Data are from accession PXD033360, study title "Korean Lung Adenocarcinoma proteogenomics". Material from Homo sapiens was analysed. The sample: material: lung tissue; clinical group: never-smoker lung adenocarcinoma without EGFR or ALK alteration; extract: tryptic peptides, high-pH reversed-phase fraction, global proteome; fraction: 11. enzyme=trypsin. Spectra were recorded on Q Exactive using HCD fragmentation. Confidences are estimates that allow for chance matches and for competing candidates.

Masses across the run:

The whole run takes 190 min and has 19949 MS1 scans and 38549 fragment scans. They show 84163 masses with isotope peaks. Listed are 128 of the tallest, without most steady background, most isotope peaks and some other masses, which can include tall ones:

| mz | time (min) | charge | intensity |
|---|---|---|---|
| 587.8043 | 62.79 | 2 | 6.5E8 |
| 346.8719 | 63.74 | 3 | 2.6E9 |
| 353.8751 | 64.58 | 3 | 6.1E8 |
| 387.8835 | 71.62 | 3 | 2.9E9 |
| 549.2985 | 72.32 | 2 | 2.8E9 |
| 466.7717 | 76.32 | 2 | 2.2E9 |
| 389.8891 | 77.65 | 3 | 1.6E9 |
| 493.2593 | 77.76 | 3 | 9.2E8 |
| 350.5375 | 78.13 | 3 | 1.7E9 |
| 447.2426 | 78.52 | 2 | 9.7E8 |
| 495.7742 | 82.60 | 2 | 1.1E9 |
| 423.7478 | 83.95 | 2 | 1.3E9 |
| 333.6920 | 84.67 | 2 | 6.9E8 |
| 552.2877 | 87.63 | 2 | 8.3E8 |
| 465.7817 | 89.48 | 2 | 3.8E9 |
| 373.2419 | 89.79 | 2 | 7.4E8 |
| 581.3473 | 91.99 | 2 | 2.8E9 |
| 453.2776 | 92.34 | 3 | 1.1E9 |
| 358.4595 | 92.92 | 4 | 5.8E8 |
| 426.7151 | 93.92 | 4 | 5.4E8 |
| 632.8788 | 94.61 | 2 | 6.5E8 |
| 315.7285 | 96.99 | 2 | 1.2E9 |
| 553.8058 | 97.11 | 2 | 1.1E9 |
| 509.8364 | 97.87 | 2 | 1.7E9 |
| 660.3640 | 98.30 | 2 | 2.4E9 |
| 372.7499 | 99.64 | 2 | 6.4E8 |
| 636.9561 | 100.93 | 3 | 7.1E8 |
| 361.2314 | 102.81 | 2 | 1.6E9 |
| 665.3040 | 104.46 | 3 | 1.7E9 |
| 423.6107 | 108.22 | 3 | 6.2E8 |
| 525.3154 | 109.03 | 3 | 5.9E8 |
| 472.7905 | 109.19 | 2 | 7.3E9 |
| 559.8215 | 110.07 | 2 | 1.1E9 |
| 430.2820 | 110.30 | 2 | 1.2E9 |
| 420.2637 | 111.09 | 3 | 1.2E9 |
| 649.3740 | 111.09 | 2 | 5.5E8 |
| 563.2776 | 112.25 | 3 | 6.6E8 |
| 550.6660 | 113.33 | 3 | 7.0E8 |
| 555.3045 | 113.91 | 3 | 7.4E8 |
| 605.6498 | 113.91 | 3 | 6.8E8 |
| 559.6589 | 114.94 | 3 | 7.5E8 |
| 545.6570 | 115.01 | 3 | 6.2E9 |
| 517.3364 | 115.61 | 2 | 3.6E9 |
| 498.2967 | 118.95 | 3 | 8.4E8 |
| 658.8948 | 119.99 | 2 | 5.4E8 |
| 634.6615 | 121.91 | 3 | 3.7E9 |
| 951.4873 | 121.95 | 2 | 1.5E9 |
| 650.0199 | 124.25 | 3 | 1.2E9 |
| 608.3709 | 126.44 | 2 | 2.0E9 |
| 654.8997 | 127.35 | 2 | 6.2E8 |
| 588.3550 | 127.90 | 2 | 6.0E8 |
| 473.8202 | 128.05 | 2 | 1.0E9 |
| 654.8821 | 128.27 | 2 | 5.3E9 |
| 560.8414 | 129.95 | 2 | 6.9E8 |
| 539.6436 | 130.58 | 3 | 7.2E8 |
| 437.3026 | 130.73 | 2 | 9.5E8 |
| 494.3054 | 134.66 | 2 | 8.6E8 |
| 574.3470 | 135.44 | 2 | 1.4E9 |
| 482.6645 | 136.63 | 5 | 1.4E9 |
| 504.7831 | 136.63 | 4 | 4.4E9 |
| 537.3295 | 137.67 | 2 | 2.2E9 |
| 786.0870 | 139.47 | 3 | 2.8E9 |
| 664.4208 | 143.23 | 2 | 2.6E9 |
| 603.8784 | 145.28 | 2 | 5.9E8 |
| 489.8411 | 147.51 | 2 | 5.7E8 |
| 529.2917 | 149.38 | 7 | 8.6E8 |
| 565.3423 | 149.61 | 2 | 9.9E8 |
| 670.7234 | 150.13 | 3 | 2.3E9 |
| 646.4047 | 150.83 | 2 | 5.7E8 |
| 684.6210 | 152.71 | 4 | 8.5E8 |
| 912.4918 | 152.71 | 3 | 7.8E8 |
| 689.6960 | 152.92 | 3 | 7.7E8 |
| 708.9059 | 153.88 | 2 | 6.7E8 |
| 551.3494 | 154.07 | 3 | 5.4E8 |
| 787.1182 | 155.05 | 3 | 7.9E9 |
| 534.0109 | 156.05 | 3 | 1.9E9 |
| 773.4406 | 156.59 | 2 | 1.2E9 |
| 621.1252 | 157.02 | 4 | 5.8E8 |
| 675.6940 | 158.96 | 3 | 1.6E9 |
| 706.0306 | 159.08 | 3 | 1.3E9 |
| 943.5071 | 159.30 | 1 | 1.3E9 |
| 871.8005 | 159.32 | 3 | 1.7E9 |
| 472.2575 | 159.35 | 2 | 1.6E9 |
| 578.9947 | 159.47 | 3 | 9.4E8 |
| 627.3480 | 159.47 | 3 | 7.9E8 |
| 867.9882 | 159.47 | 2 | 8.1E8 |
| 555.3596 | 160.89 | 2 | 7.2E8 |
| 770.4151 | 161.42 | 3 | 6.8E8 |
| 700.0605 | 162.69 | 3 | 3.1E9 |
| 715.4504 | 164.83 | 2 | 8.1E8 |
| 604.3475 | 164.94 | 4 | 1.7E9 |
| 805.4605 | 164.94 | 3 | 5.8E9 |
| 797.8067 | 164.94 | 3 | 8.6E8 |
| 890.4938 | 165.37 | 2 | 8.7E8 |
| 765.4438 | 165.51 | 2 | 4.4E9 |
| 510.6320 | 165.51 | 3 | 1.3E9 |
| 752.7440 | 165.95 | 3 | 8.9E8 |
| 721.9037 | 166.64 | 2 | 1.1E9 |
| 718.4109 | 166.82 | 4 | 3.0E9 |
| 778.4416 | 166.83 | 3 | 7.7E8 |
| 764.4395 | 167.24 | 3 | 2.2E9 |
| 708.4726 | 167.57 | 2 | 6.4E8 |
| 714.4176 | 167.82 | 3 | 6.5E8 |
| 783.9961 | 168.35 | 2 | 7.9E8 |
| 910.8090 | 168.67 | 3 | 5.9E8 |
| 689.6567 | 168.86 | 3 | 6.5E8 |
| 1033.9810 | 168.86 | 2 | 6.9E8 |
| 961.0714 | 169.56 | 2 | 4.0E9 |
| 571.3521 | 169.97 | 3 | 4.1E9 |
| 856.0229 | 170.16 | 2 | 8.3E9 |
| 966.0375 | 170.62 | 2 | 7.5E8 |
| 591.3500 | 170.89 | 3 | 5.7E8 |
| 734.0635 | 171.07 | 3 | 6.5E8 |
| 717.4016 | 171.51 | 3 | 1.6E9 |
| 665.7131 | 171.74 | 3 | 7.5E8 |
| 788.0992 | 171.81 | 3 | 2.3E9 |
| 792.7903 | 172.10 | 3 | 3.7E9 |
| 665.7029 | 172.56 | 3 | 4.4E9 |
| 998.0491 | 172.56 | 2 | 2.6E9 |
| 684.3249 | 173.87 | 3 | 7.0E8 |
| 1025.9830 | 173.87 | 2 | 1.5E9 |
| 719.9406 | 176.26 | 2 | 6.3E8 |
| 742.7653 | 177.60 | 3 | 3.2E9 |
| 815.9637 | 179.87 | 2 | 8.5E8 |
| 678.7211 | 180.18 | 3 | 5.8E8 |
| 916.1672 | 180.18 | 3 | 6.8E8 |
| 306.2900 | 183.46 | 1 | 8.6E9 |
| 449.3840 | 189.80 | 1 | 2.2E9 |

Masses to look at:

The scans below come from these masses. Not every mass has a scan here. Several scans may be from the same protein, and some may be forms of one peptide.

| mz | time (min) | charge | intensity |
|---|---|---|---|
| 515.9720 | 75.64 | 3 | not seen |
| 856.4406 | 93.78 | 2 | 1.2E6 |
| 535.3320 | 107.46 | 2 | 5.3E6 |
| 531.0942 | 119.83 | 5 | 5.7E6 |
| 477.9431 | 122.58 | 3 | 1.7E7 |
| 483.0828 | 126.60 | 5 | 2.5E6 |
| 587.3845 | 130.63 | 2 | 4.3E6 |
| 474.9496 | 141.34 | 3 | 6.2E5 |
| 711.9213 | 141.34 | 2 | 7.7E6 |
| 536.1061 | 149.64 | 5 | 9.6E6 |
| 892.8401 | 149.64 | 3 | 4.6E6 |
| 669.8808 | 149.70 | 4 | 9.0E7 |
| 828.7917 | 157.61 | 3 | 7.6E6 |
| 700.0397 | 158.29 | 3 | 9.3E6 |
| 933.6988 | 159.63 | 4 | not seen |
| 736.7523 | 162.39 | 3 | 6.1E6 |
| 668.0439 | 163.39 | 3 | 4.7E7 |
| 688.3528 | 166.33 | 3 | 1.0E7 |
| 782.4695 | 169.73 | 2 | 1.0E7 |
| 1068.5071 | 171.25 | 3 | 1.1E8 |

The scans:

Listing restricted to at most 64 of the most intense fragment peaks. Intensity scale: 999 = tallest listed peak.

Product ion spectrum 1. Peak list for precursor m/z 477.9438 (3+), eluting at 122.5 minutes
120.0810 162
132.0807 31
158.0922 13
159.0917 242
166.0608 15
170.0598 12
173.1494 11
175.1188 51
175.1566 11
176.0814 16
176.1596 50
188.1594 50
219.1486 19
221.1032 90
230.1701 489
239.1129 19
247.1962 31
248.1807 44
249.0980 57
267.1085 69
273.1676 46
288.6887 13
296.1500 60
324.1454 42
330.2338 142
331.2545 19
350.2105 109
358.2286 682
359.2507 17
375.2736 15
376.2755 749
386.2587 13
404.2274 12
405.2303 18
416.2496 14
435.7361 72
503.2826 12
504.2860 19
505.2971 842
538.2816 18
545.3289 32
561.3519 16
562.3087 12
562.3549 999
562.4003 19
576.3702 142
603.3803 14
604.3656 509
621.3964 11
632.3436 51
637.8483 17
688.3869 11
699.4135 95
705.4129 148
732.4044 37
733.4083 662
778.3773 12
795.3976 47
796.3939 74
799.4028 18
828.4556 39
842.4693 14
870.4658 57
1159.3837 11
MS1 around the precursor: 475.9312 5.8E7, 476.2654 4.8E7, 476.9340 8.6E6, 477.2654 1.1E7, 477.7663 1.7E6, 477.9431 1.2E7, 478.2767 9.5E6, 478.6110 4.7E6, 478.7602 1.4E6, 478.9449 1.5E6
First choice: [+229.1629]-QFVEHWK[+229.1629] (confidence 0.99)
What each peak is: y1 +K[+229.1629] (376.2755), y2 +W (562.3549), y3 +H (699.4135), y3²⁺ (350.2105), y4 +E (828.4556), b1 +[+229.1629]-Q (358.2286), b2 +F (505.2971), b3 +V (604.3656), b4 +E (733.4083), b5 +H (870.4658), b5²⁺ (435.7361), y1-NH3 (359.2507), y2-NH3 (545.3289), y2-NH3²⁺ (273.1676), a1 (330.2338), a3 (576.3702), a4 (705.4129), a5 (842.4693), int(EH-CO) (239.1129), int(EH-H2O) (249.0980), int(EH) (267.1085), int(HW-CO) (296.1500), int(HW) (324.1454), immonium F (120.0810), immonium W (159.0917), cleaved tag (230.1701)

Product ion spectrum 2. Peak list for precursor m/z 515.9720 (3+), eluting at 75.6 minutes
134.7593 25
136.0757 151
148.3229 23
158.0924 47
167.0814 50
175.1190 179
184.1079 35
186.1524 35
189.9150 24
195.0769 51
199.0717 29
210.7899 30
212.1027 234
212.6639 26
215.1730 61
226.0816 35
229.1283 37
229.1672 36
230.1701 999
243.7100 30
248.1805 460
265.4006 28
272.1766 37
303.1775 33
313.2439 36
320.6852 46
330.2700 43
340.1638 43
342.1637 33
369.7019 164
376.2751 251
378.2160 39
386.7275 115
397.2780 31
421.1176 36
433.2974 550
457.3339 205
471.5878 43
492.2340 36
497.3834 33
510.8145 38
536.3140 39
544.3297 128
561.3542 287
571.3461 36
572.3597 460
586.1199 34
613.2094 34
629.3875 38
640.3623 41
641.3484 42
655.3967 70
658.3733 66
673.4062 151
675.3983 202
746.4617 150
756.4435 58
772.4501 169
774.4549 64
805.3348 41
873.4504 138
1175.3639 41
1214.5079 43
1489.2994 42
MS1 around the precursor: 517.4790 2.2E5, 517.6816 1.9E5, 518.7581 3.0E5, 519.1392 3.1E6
First choice: K[+229.1629]VDTTPNQGK[+229.1629] (confidence 0.90); or [+229.1629]-KVDTTPNQGK[+229.1629] (confidence 0.05)
Localization is not certain.
What each peak is under the best match: y1 +K[+229.1629] (376.2751), y2 +G (433.2974), y3 +Q (561.3542), y4 +N (675.3983), y5 +P (772.4501), y5²⁺ (386.7275), b2 +K[+229.1629]V (457.3339), b2²⁺ (229.1672), b3 +D (572.3597), b4 +T (673.4062), b5 +T (774.4549), y3-NH3 (544.3297), y4-NH3 (658.3733), y5-NH3²⁺ (378.2160), b4-H2O (655.3967), b5-H2O (756.4435), a1 (330.2700), a5 (746.4617), int(PN-CO) (184.1079), int(PN) (212.1027), int(PNQ) (340.1638), cleaved tag (230.1701)

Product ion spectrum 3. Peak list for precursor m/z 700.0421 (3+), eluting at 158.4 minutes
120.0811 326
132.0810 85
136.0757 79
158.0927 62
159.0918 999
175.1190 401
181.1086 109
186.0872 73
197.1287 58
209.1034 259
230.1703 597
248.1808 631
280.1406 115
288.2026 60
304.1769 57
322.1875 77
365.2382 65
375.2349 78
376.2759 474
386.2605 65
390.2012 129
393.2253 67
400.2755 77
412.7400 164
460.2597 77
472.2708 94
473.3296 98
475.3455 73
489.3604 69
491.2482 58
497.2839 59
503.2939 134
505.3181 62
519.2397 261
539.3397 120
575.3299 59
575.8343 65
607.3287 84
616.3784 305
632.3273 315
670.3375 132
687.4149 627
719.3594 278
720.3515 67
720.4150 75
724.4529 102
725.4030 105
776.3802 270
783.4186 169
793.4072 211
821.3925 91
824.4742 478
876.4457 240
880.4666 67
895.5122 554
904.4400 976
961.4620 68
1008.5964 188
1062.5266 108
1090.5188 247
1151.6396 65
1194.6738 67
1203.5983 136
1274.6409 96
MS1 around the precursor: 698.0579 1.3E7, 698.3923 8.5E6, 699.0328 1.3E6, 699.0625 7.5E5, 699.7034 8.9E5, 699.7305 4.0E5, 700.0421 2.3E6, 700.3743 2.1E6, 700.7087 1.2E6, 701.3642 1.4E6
First choice: [+229.1629]-C[+57.0215]ELSGQWLAHAIQTVR (confidence 0.99)
What each peak is: y1 +R (175.1190), y3 +TV (375.2349), y4 +Q (503.2939), y5 +I (616.3784), y6 +A (687.4149), y7 +H (824.4742), y7²⁺ (412.7400), y8 +A (895.5122), y9 +L (1008.5964), y10 +W (1194.6738), b1 +[+229.1629]-C[+57.0215] (390.2012), b2 +E (519.2397), b3 +L (632.3273), b4 +S (719.3594), b5 +G (776.3802), b6 +Q (904.4400), b7 +W (1090.5188), b8 +L (1203.5983), b9 +A (1274.6409), y1-NH3 (158.0927), a2 (491.2482), a6 (876.4457), a7 (1062.5266), int(AH-CO) (181.1086), int(GQ) (186.0872), int(AH) (209.1034), int(AHA) (280.1406), int(LAH) (322.1875), int(LAHA) (393.2253), immonium W (159.0918), cleaved tag (230.1703)

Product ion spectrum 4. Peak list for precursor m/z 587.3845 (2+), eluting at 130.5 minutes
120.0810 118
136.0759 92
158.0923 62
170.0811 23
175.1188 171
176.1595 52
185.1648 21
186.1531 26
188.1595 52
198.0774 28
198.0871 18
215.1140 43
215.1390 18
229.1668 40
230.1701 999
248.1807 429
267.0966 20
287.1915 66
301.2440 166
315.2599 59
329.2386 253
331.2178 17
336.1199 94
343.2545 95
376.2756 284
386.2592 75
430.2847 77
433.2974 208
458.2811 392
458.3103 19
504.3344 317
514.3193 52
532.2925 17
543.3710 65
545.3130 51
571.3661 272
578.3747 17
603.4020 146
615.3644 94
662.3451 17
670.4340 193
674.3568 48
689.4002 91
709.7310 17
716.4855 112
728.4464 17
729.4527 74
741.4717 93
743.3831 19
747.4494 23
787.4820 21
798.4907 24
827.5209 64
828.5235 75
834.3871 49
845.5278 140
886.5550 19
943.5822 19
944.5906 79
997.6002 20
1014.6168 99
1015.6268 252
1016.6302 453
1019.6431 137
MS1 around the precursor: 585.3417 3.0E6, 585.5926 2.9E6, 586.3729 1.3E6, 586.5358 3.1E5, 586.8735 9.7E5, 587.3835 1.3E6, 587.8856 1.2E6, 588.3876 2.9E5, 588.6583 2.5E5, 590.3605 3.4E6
First choice: [+229.1629]-VELVAGK[+229.1629] (confidence 0.99)
What each peak is: y1 +K[+229.1629] (376.2756), y2 +G (433.2974), y3 +A (504.3344), y4 +V (603.4020), y5 +L (716.4855), y6 +E (845.5278), b1 +[+229.1629]-V (329.2386), b2 +E (458.2811), b3 +L (571.3661), b4 +V (670.4340), b5 +A (741.4717), b6 +G (798.4907), y6-H2O (827.5209), a1 (301.2440), a2 (430.2847), a3 (543.3710), prec-H2O²⁺ (578.3747), cleaved tag (230.1701)

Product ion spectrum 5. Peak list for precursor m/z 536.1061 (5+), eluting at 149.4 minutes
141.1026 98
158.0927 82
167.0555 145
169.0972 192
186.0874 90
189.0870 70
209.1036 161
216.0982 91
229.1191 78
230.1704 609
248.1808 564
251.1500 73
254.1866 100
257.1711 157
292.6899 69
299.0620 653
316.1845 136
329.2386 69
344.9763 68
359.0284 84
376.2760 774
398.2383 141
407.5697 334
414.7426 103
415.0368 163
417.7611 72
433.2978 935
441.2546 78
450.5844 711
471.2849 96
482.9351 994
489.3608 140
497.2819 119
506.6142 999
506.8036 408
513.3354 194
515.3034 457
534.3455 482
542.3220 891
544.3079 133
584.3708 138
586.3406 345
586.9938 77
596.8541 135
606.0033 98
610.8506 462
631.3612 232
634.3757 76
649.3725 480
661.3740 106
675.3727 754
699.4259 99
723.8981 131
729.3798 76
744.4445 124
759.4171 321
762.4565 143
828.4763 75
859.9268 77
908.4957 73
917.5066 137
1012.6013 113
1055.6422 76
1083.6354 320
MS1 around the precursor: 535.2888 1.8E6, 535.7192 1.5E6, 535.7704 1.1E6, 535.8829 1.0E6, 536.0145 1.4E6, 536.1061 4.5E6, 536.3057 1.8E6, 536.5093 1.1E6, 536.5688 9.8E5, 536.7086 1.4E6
First choice: [+229.1629]-RLEAELAAHEPAIQGVLDTGK[+229.1629] (confidence 0.99)
What each peak is: y1 +K[+229.1629] (376.2760), y2 +G (433.2978), y3 +T (534.3455), y4 +D (649.3725), y5 +L (762.4565), b5 (828.4763), b5²⁺ (414.7426), b6²⁺ +L (471.2849), b7 +A (1012.6013), b7²⁺ (506.8036), b8 +A (1083.6354), b8²⁺ (542.3220), b9²⁺ +H (610.8506), b9³⁺ (407.5697), b10²⁺ +E (675.3727), b10³⁺ (450.5844), b11²⁺ +P (723.8981), b11³⁺ (482.9351), b12²⁺ +A (759.4171), b12³⁺ (506.6142), b13³⁺ +I (544.3079), b14³⁺ +Q (586.9938), b15²⁺ +G (908.4957), b15³⁺ (606.0033), y4-H2O (631.3612), y4-H2O²⁺ (316.1845), y5-H2O (744.4445), a8 (1055.6422), int(PA-CO) (141.1026), int(QG-CO) (158.0927), int(PA) (169.0972), int(QG) (186.0874), int(AH) (209.1036), int(LD) (229.1191), int(IQGV) (398.2383), cleaved tag (230.1704)

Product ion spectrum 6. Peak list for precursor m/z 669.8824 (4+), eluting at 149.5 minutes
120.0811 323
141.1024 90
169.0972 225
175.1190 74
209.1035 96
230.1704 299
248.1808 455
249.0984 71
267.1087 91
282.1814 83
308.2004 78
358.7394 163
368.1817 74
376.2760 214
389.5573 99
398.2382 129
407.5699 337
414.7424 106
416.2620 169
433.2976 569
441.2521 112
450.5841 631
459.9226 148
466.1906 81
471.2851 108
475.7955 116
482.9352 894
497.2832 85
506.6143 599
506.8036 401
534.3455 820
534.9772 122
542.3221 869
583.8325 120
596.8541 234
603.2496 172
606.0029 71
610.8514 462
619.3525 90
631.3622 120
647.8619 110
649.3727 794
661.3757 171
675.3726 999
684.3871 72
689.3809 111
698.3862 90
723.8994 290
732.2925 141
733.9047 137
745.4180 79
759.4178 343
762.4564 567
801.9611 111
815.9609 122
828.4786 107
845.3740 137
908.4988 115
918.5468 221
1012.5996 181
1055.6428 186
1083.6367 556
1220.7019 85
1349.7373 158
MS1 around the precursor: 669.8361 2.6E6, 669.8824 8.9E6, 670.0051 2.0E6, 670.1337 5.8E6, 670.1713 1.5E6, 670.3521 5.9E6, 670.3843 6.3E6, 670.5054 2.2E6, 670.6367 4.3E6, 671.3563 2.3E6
Same neutral mass as scan 5, at another charge and at about the same time. Shared peaks include scan 5's b12³⁺, b15²⁺, b15³⁺, y1, y2, y3, y4 and y5.
First choice: [+229.1629]-RLEAELAAHEPAIQGVLDTGK[+229.1629] (confidence 0.99)
What each peak is: y1 +K[+229.1629] (376.2760), y2 +G (433.2976), y3 +T (534.3455), y4 +D (649.3727), y5 +L (762.4564), y7 +GV (918.5468), b5 (828.4786), b5²⁺ (414.7424), b6²⁺ +L (471.2851), b7 +A (1012.5996), b7²⁺ (506.8036), b8 +A (1083.6367), b8²⁺ (542.3221), b9 +H (1220.7019), b9²⁺ (610.8514), b9³⁺ (407.5699), b10 +E (1349.7373), b10²⁺ (675.3726), b10³⁺ (450.5841), b11²⁺ +P (723.8994), b11³⁺ (482.9352), b12²⁺ +A (759.4178), b12³⁺ (506.6143), b13²⁺ +I (815.9609), b15²⁺ +QG (908.4988), b15³⁺ (606.0029), y4-H2O (631.3622), a8 (1055.6428), int(PA-CO) (141.1024), int(PA) (169.0972), int(AH) (209.1035), int(HE-H2O) (249.0984), int(HE) (267.1087), int(PAI) (282.1814), int(IQGV) (398.2382), cleaved tag (230.1704)

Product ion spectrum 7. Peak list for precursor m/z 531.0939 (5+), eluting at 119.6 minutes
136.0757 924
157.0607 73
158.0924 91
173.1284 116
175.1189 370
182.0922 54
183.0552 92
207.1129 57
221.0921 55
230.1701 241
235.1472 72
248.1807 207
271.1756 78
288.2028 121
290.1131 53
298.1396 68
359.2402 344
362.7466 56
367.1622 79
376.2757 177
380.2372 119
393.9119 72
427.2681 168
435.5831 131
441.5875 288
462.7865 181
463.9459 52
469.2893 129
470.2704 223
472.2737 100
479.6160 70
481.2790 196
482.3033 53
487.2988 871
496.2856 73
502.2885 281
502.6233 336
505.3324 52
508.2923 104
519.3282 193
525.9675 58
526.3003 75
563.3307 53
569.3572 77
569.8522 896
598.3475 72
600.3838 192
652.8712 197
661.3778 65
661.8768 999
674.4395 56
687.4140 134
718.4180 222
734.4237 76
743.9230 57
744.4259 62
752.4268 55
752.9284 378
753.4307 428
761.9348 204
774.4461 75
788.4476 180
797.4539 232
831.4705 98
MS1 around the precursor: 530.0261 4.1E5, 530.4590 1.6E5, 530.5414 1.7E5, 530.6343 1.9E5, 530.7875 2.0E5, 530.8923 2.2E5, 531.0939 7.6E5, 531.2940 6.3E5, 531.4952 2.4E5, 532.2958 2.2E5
First choice: [+229.1629]-K[+229.1629]HEALM[+15.9949]SDLSAYGSSIQALR (confidence 0.90)
What each peak is: y1 +R (175.1189), y2 +L (288.2028), y3 +A (359.2402), y4 +Q (487.2988), y5 +I (600.3838), y6 +S (687.4140), y7 +S (774.4461), y8 +G (831.4705), b2²⁺ +[+229.1629]-K[+229.1629]H (362.7466), b3²⁺ +E (427.2681), b4²⁺ +A (462.7865), b5²⁺ +L (519.3282), y1-NH3 (158.0924), y2-NH3 (271.1756), y4-H2O (469.2893), y4-NH3 (470.2704), immonium Y (136.0757), cleaved tag (230.1701)

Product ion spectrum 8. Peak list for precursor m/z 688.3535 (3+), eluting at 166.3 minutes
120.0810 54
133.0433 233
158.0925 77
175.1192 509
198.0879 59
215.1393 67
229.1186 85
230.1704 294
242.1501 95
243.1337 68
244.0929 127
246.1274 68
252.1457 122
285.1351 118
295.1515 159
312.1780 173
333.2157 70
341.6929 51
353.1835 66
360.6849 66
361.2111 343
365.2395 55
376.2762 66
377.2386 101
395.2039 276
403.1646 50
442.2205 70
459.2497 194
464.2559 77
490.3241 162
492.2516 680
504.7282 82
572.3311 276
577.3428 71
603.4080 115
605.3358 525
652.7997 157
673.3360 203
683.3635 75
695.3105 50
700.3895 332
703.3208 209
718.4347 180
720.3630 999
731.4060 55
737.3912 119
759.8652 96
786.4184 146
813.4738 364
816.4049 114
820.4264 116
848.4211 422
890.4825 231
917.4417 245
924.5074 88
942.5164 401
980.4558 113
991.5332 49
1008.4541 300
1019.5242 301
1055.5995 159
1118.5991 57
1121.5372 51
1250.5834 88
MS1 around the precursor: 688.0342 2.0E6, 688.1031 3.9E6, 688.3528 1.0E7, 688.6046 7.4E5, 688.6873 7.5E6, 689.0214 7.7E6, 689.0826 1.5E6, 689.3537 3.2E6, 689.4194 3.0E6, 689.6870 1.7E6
First choice: [+229.1629]-MMLDQC[+57.0215]LELQLFHR (confidence 0.99)
What each peak is: y1 +R (175.1192), y2 +H (312.1780), y3 +F (459.2497), y4 +L (572.3311), y5 +Q (700.3895), y6 +L (813.4738), y7 +E (942.5164), y8 +L (1055.5995), b1 +[+229.1629]-M (361.2111), b2 +M (492.2516), b3 +L (605.3358), b4 +D (720.3630), b5 +Q (848.4211), b6 +C[+57.0215] (1008.4541), b7 +L (1121.5372), b8 +E (1250.5834), y1-NH3 (158.0925), y2-NH3 (295.1515), y3-NH3 (442.2205), y5-NH3 (683.3635), y7-H2O (924.5074), a1 (333.2157), a2 (464.2559), a3 (577.3428), a5 (820.4264), a6 (980.4558), int(LE-CO) (215.1393), int(LD) (229.1186), int(LQ) (242.1501), int(LE) (243.1337), int(DQ) (244.0929), int(FH) (285.1351), int(C[+57.0215]LE) (403.1646), immonium F (120.0810), immonium C(cam) (133.0433), cleaved tag (230.1704)

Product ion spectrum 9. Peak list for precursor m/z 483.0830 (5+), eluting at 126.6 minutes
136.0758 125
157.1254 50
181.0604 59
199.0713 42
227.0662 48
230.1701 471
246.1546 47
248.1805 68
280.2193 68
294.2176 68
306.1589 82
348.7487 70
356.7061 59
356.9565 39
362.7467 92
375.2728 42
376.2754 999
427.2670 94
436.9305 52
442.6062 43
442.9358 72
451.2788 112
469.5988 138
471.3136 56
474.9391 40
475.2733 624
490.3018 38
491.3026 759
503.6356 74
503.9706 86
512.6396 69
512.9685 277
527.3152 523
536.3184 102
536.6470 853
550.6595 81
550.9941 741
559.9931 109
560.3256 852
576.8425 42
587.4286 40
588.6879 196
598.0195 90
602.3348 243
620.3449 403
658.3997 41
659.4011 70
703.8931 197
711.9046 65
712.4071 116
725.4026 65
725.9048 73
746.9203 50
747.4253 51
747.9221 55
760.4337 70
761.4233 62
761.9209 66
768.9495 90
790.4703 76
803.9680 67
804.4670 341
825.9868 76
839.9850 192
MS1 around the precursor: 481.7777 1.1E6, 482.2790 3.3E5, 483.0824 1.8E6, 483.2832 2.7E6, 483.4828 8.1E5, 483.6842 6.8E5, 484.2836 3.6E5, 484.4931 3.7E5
First choice: [+229.1629]-K[+229.1629]HEGLERDLAALEDK[+229.1629] (confidence 0.99)
What each peak is: y1 +K[+229.1629] (376.2754), y2 +D (491.3026), y2²⁺ (246.1546), y3 +E (620.3449), y5 +AL (804.4670), b1 +[+229.1629]-K[+229.1629] (587.4286), b1²⁺ (294.2176), b2²⁺ +H (362.7467), b3²⁺ +E (427.2670), b6²⁺ +GLE (576.8425), b7³⁺ +R (436.9305), b8²⁺ +D (712.4071), b8³⁺ (475.2733), b9²⁺ +L (768.9495), b9³⁺ (512.9685), b10³⁺ +A (536.6470), b11²⁺ +A (839.9850), b11³⁺ (560.3256), b12³⁺ +L (598.0195), y3-H2O (602.3348), b8-NH3²⁺ (703.8931), b9-NH3²⁺ (760.4337), cleaved tag (230.1701)

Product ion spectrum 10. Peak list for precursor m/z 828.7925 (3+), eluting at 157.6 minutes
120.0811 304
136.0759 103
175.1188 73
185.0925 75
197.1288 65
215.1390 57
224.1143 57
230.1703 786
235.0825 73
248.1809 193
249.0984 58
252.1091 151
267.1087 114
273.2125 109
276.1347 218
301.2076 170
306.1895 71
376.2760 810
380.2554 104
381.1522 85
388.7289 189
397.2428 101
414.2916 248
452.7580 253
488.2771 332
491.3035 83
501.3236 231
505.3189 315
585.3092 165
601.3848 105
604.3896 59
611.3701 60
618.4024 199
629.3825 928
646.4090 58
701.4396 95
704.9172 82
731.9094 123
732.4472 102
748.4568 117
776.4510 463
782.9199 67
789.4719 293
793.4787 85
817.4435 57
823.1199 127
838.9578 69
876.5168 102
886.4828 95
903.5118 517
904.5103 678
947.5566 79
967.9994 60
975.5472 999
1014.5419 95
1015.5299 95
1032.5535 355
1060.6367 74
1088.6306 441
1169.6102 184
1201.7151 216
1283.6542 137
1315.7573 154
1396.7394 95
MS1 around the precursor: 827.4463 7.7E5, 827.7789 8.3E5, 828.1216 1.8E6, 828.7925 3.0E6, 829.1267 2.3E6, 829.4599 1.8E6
First choice: [+229.1629]-ALSQFQAILNHENGNLEK[+229.1629] (confidence 0.99)
What each peak is: y1 +K[+229.1629] (376.2760), y2 +E (505.3189), y3 +L (618.4024), y4 +N (732.4472), y5 +G (789.4719), y6 +N (903.5118), y7 +E (1032.5535), y8 +H (1169.6102), y8²⁺ (585.3092), y9 +N (1283.6542), y10 +L (1396.7394), b1 +[+229.1629]-A (301.2076), b2 +L (414.2916), b3 +S (501.3236), b4 +Q (629.3825), b5 +F (776.4510), b6 +Q (904.5103), b7 +A (975.5472), b8 +I (1088.6306), b9 +L (1201.7151), b10 +N (1315.7573), y7-H2O (1014.5419), y7-NH3 (1015.5299), b4-H2O (611.3701), b12-NH3²⁺ (782.9199), a1 (273.2125), a4 (601.3848), a5 (748.4568), a6 (876.5168), a7 (947.5566), a8 (1060.6367), prec-NH3³⁺ (823.1199), int(NH-CO) (224.1143), int(HE-H2O) (249.0984), int(NH) (252.1091), int(HE) (267.1087), int(QF) (276.1347), int(NHE) (381.1522), immonium F (120.0811), cleaved tag (230.1703)

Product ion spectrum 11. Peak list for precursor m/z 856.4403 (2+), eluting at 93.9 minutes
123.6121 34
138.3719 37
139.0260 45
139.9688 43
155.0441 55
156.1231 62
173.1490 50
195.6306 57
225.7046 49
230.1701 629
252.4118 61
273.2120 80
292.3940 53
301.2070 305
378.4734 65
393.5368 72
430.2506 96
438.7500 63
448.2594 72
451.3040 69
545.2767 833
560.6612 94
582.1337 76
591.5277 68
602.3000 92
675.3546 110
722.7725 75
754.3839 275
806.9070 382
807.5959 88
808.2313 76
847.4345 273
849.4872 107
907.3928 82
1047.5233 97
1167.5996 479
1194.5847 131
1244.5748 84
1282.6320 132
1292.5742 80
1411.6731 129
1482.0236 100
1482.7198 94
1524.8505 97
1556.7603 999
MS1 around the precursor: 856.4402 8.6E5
First choice: [+229.1629]-AEDGSSSK[+229.1629]EGTSV (confidence 0.99)
What each peak is: y6 (849.4872), y10 (1167.5996), y11 +D (1282.6320), y12 +E (1411.6731), b1 +[+229.1629]-A (301.2070), b2 +E (430.2506), b3 +D (545.2767), b4 +G (602.3000), b9²⁺ (675.3546), b11²⁺ +GT (754.3839), a1 (273.2120), prec-H2O²⁺ (847.4345), cleaved tag (230.1701)

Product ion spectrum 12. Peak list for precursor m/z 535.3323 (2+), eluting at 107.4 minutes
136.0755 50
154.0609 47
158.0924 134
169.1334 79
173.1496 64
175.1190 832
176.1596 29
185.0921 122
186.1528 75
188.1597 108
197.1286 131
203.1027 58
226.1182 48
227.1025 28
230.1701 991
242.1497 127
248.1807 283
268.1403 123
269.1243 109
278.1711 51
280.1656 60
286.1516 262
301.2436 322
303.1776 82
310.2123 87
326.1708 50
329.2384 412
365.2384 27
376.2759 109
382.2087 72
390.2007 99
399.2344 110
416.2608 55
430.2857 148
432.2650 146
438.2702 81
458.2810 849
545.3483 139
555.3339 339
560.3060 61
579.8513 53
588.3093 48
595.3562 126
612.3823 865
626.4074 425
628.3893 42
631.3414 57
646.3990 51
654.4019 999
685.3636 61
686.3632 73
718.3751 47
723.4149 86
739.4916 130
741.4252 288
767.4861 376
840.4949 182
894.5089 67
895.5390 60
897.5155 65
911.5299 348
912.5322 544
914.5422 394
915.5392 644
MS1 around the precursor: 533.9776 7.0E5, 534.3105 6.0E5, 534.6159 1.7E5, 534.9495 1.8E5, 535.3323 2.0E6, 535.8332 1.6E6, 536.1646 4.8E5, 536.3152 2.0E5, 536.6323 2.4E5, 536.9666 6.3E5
First choice: [+229.1629]-VEPVIQR (confidence 0.99)
What each peak is: y1 +R (175.1190), y2 +Q (303.1776), y3 +I (416.2608), y5 +PV (612.3823), y6 +E (741.4252), b1 +[+229.1629]-V (329.2384), b2 +E (458.2810), b3 +P (555.3339), b4 +V (654.4019), b5 +I (767.4861), b6 +Q (895.5390), y1-NH3 (158.0924), y2-NH3 (286.1516), y3-NH3 (399.2344), y5-NH3 (595.3562), y6-H2O (723.4149), a1 (301.2436), a2 (430.2857), a4 (626.4074), a5 (739.4916), int(PV-CO) (169.1334), int(PV) (197.1286), int(EP) (227.1025), int(IQ) (242.1497), int(PVI) (310.2123), int(EPV) (326.1708), int(PVIQ) (438.2702), cleaved tag (230.1701)

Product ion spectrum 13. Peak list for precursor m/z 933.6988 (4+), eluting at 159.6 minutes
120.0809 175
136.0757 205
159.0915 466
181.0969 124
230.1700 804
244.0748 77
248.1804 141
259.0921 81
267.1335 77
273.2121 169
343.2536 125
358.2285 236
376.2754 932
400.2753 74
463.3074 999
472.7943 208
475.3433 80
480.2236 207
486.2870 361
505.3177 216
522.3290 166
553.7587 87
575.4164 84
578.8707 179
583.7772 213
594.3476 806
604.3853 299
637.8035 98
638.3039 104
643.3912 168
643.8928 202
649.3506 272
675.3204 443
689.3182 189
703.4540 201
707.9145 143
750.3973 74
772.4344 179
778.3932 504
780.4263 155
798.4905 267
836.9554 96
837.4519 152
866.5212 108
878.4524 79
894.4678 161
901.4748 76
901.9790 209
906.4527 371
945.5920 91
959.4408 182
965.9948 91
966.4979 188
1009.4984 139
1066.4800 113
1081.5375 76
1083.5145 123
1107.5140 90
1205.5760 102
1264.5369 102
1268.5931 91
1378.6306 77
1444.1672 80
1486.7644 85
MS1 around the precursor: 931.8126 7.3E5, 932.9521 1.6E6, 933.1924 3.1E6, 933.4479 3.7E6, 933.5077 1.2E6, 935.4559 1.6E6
First choice: [+229.1629]-QQYEQC[+57.0215]M[+15.9949]DLQLFYRDTEQVDNWMSK[+229.1629] as its M+2 isotope (confidence 0.85)
What each peak is: y1 +K[+229.1629] (376.2754), y2 +S (463.3074), y3 +M (594.3476), y4 +W (780.4263), y5 +N (894.4678), y6 +D (1009.4984), b1 +[+229.1629]-Q (358.2285), b2 +Q (486.2870), b3 +Y (649.3506), b4 +E (778.3932), b5 +Q (906.4527), b6 +C[+57.0215] (1066.4800), a4 (750.3973), a5 (878.4524), immonium F (120.0809), immonium Y (136.0757), immonium W (159.0915), cleaved tag (230.1700)

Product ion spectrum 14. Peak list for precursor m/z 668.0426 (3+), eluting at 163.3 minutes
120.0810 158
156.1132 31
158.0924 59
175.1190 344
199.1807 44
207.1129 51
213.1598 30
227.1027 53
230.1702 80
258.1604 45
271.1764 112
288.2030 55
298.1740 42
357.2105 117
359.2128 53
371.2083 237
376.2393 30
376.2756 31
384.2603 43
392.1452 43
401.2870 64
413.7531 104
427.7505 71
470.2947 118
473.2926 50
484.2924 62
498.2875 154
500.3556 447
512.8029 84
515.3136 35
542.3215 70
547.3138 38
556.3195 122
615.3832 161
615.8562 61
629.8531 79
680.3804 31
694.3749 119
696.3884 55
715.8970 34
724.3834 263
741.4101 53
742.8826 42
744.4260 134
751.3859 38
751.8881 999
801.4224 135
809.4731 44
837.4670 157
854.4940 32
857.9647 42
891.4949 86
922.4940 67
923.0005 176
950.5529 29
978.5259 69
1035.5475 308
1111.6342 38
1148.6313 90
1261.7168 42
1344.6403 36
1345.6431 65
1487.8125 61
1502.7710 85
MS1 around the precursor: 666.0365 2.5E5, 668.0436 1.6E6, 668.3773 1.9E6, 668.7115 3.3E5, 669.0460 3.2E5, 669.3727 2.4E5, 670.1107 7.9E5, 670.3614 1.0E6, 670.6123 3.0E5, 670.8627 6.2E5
First choice: [+229.1629]-ERPELLGSFEDVLIR (confidence 0.99)
What each peak is: y1 +R (175.1190), y2 +I (288.2030), y3 +L (401.2870), y4 +V (500.3556), y5 +D (615.3832), y6 +E (744.4260), y7 +F (891.4949), y8 +S (978.5259), y9 +G (1035.5475), y10 +L (1148.6313), y11 +L (1261.7168), y13 +PE (1487.8125), b1 +[+229.1629]-E (359.2128), b2 +R (515.3136), b2²⁺ (258.1604), b4 +PE (741.4101), b4²⁺ (371.2083), b5 +L (854.4940), b5²⁺ (427.7505), b6²⁺ +L (484.2924), b7²⁺ +G (512.8029), b8 +S (1111.6342), b8²⁺ (556.3195), b9²⁺ +F (629.8531), b10²⁺ +E (694.3749), b11 +D (1502.7710), b11²⁺ (751.8881), b12²⁺ +V (801.4224), b13²⁺ +L (857.9647), y1-NH3 (158.0924), y2-NH3 (271.1764), y3-NH3 (384.2603), b2-NH3 (498.2875), b3-NH3²⁺ (298.1740), b4-NH3 (724.3834), b5-NH3 (837.4670), b6-NH3 (950.5529), b8-H2O²⁺ (547.3138), b11-H2O²⁺ (742.8826), int(VL) (213.1598), int(PE) (227.1027), int(FED) (392.1452), immonium F (120.0810), cleaved tag (230.1702)

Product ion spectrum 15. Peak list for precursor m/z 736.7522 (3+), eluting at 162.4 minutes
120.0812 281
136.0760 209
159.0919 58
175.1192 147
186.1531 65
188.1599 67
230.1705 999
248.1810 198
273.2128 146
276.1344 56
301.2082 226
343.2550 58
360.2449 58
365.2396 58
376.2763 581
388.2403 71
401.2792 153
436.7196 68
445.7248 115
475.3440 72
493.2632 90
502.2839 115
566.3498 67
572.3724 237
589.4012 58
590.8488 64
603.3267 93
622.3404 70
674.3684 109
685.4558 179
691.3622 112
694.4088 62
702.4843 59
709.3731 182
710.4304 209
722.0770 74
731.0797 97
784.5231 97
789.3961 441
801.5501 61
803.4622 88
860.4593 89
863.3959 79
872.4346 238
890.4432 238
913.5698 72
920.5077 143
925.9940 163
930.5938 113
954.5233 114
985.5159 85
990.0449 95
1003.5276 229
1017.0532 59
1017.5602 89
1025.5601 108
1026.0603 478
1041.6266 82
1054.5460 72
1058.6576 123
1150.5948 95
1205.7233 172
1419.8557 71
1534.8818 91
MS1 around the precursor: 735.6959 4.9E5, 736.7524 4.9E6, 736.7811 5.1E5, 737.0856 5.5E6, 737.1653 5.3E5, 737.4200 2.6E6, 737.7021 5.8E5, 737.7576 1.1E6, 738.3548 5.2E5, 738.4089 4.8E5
First choice: [+229.1629]-ASNTADTLFQEVLGRK[+229.1629] (confidence 0.99)
What each peak is: y1 +K[+229.1629] (376.2763), y3 +GR (589.4012), y4 +L (702.4843), y5 +V (801.5501), y5²⁺ (401.2792), y6 +E (930.5938), y7 +Q (1058.6576), y8 +F (1205.7233), y10 +TL (1419.8557), y10²⁺ (710.4304), y11 +D (1534.8818), y12²⁺ +A (803.4622), y15²⁺ +SNT (954.5233), b1 +[+229.1629]-A (301.2082), b2 +S (388.2403), b3 +N (502.2839), b4 +T (603.3267), b5 +A (674.3684), b6 +D (789.3961), b7 +T (890.4432), b8 +L (1003.5276), b9 +F (1150.5948), y3-NH3 (572.3724), y4-NH3 (685.4558), y5-NH3 (784.5231), y6-NH3 (913.5698), y7-NH3 (1041.6266), b7-H2O (872.4346), b8-H2O (985.5159), a1 (273.2128), a2 (360.2449), prec-NH3³⁺ (731.0797), int(FQ) (276.1344), immonium F (120.0812), cleaved tag (230.1705)

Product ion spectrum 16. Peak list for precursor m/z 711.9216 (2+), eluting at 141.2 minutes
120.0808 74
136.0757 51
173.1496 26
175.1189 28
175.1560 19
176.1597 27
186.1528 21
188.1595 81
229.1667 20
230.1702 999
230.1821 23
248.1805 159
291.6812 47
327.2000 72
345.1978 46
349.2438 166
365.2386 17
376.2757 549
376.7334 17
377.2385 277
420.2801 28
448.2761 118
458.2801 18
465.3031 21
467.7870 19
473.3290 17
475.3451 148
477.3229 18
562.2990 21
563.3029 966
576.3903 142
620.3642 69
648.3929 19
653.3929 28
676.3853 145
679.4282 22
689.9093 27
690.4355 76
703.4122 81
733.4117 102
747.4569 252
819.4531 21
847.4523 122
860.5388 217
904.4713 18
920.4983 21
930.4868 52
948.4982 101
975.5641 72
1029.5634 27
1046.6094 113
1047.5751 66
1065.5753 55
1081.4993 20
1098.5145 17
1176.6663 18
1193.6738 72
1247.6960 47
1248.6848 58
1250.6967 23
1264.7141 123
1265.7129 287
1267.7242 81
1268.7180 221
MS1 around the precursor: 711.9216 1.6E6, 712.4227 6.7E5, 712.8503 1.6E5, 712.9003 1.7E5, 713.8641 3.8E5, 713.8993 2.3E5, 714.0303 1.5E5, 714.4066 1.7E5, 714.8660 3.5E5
First choice: [+229.1629]-FADIGNTVK[+229.1629] (confidence 0.99)
What each peak is: y1 +K[+229.1629] (376.2757), y2 +V (475.3451), y3 +T (576.3903), y4 +N (690.4355), y5 +G (747.4569), y6 +I (860.5388), y7 +D (975.5641), y8 +A (1046.6094), b1 +[+229.1629]-F (377.2385), b2 +A (448.2761), b3 +D (563.3029), b4 +I (676.3853), b5 +G (733.4117), b6 +N (847.4523), b7 +T (948.4982), b8 +V (1047.5751), b7-H2O (930.4868), b8-H2O (1029.5634), a1 (349.2438), a2 (420.2801), a4 (648.3929), a6 (819.4531), a7 (920.4983), prec-NH3²⁺ (703.4122), immonium F (120.0808), cleaved tag (230.1702)

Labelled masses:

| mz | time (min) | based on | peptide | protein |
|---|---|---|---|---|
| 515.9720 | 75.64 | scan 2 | K[+229.1629]VDTTPNQGK[+229.1629] (site uncertain) | RRBP1 |
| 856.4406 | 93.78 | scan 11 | [+229.1629]-AEDGSSSK[+229.1629]EGTSV | RRBP1 |
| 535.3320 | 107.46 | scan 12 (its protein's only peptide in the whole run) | [+229.1629]-VEPVIQR | MOXD1 (rests on one peptide) |
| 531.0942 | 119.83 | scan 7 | [+229.1629]-K[+229.1629]HEALM[+15.9949]SDLSAYGSSIQALR | SPTAN1 |
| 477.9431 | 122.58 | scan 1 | [+229.1629]-QFVEHWK[+229.1629] | SPTAN1 |
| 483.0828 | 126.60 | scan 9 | [+229.1629]-K[+229.1629]HEGLERDLAALEDK[+229.1629] | SPTAN1 |
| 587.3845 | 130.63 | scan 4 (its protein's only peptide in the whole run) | [+229.1629]-VELVAGK[+229.1629] | CISD3 (rests on one peptide) |
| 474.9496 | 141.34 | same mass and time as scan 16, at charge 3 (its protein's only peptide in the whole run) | [+229.1629]-FADIGNTVK[+229.1629] | UMPS (rests on one peptide) |
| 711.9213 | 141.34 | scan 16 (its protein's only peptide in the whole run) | [+229.1629]-FADIGNTVK[+229.1629] | UMPS (rests on one peptide) |
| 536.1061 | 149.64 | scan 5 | [+229.1629]-RLEAELAAHEPAIQGVLDTGK[+229.1629] | SPTAN1 |
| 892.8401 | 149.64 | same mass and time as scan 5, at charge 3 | [+229.1629]-RLEAELAAHEPAIQGVLDTGK[+229.1629] | SPTAN1 |
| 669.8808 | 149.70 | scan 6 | [+229.1629]-RLEAELAAHEPAIQGVLDTGK[+229.1629] | SPTAN1 |
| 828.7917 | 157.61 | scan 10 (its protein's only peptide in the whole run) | [+229.1629]-ALSQFQAILNHENGNLEK[+229.1629] | TCAF2 (rests on one peptide) |
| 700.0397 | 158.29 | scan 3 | [+229.1629]-C[+57.0215]ELSGQWLAHAIQTVR | EXOC2 |
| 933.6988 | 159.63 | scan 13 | [+229.1629]-QQYEQC[+57.0215]M[+15.9949]DLQLFYRDTEQVDNWMSK[+229.1629] as its M+2 isotope | SPTAN1 |
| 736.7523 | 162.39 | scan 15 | [+229.1629]-ASNTADTLFQEVLGRK[+229.1629] | EXOC2 |
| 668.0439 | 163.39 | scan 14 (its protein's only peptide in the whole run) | [+229.1629]-ERPELLGSFEDVLIR | CRACR2B (rests on one peptide) |
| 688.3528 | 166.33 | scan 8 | [+229.1629]-MMLDQC[+57.0215]LELQLFHR | SPTAN1 |
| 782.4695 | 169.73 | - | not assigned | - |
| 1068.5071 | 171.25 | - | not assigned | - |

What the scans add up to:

- Scans 1, 5, 6, 7, 8, 9 and 13: 6 peptides of Spectrin alpha chain, non-erythrocytic 1 (SPTAN1, Q13813). These scans cover residues 296-310, 461-485, 931-950, 1439-1452, 1808-1828 and 1847-1853 of its 2472 residues.
- Scans 2 and 11: 2 peptides of Ribosome-binding protein 1 (RRBP1, Q9P2E9). These scans cover residues 271-280 and 1398-1410 of its 1410 residues.
- Scans 3 and 15: 2 peptides of Exocyst complex component 2 (EXOC2, Q96KP1). These scans cover residues 249-264 and 541-556 of its 924 residues.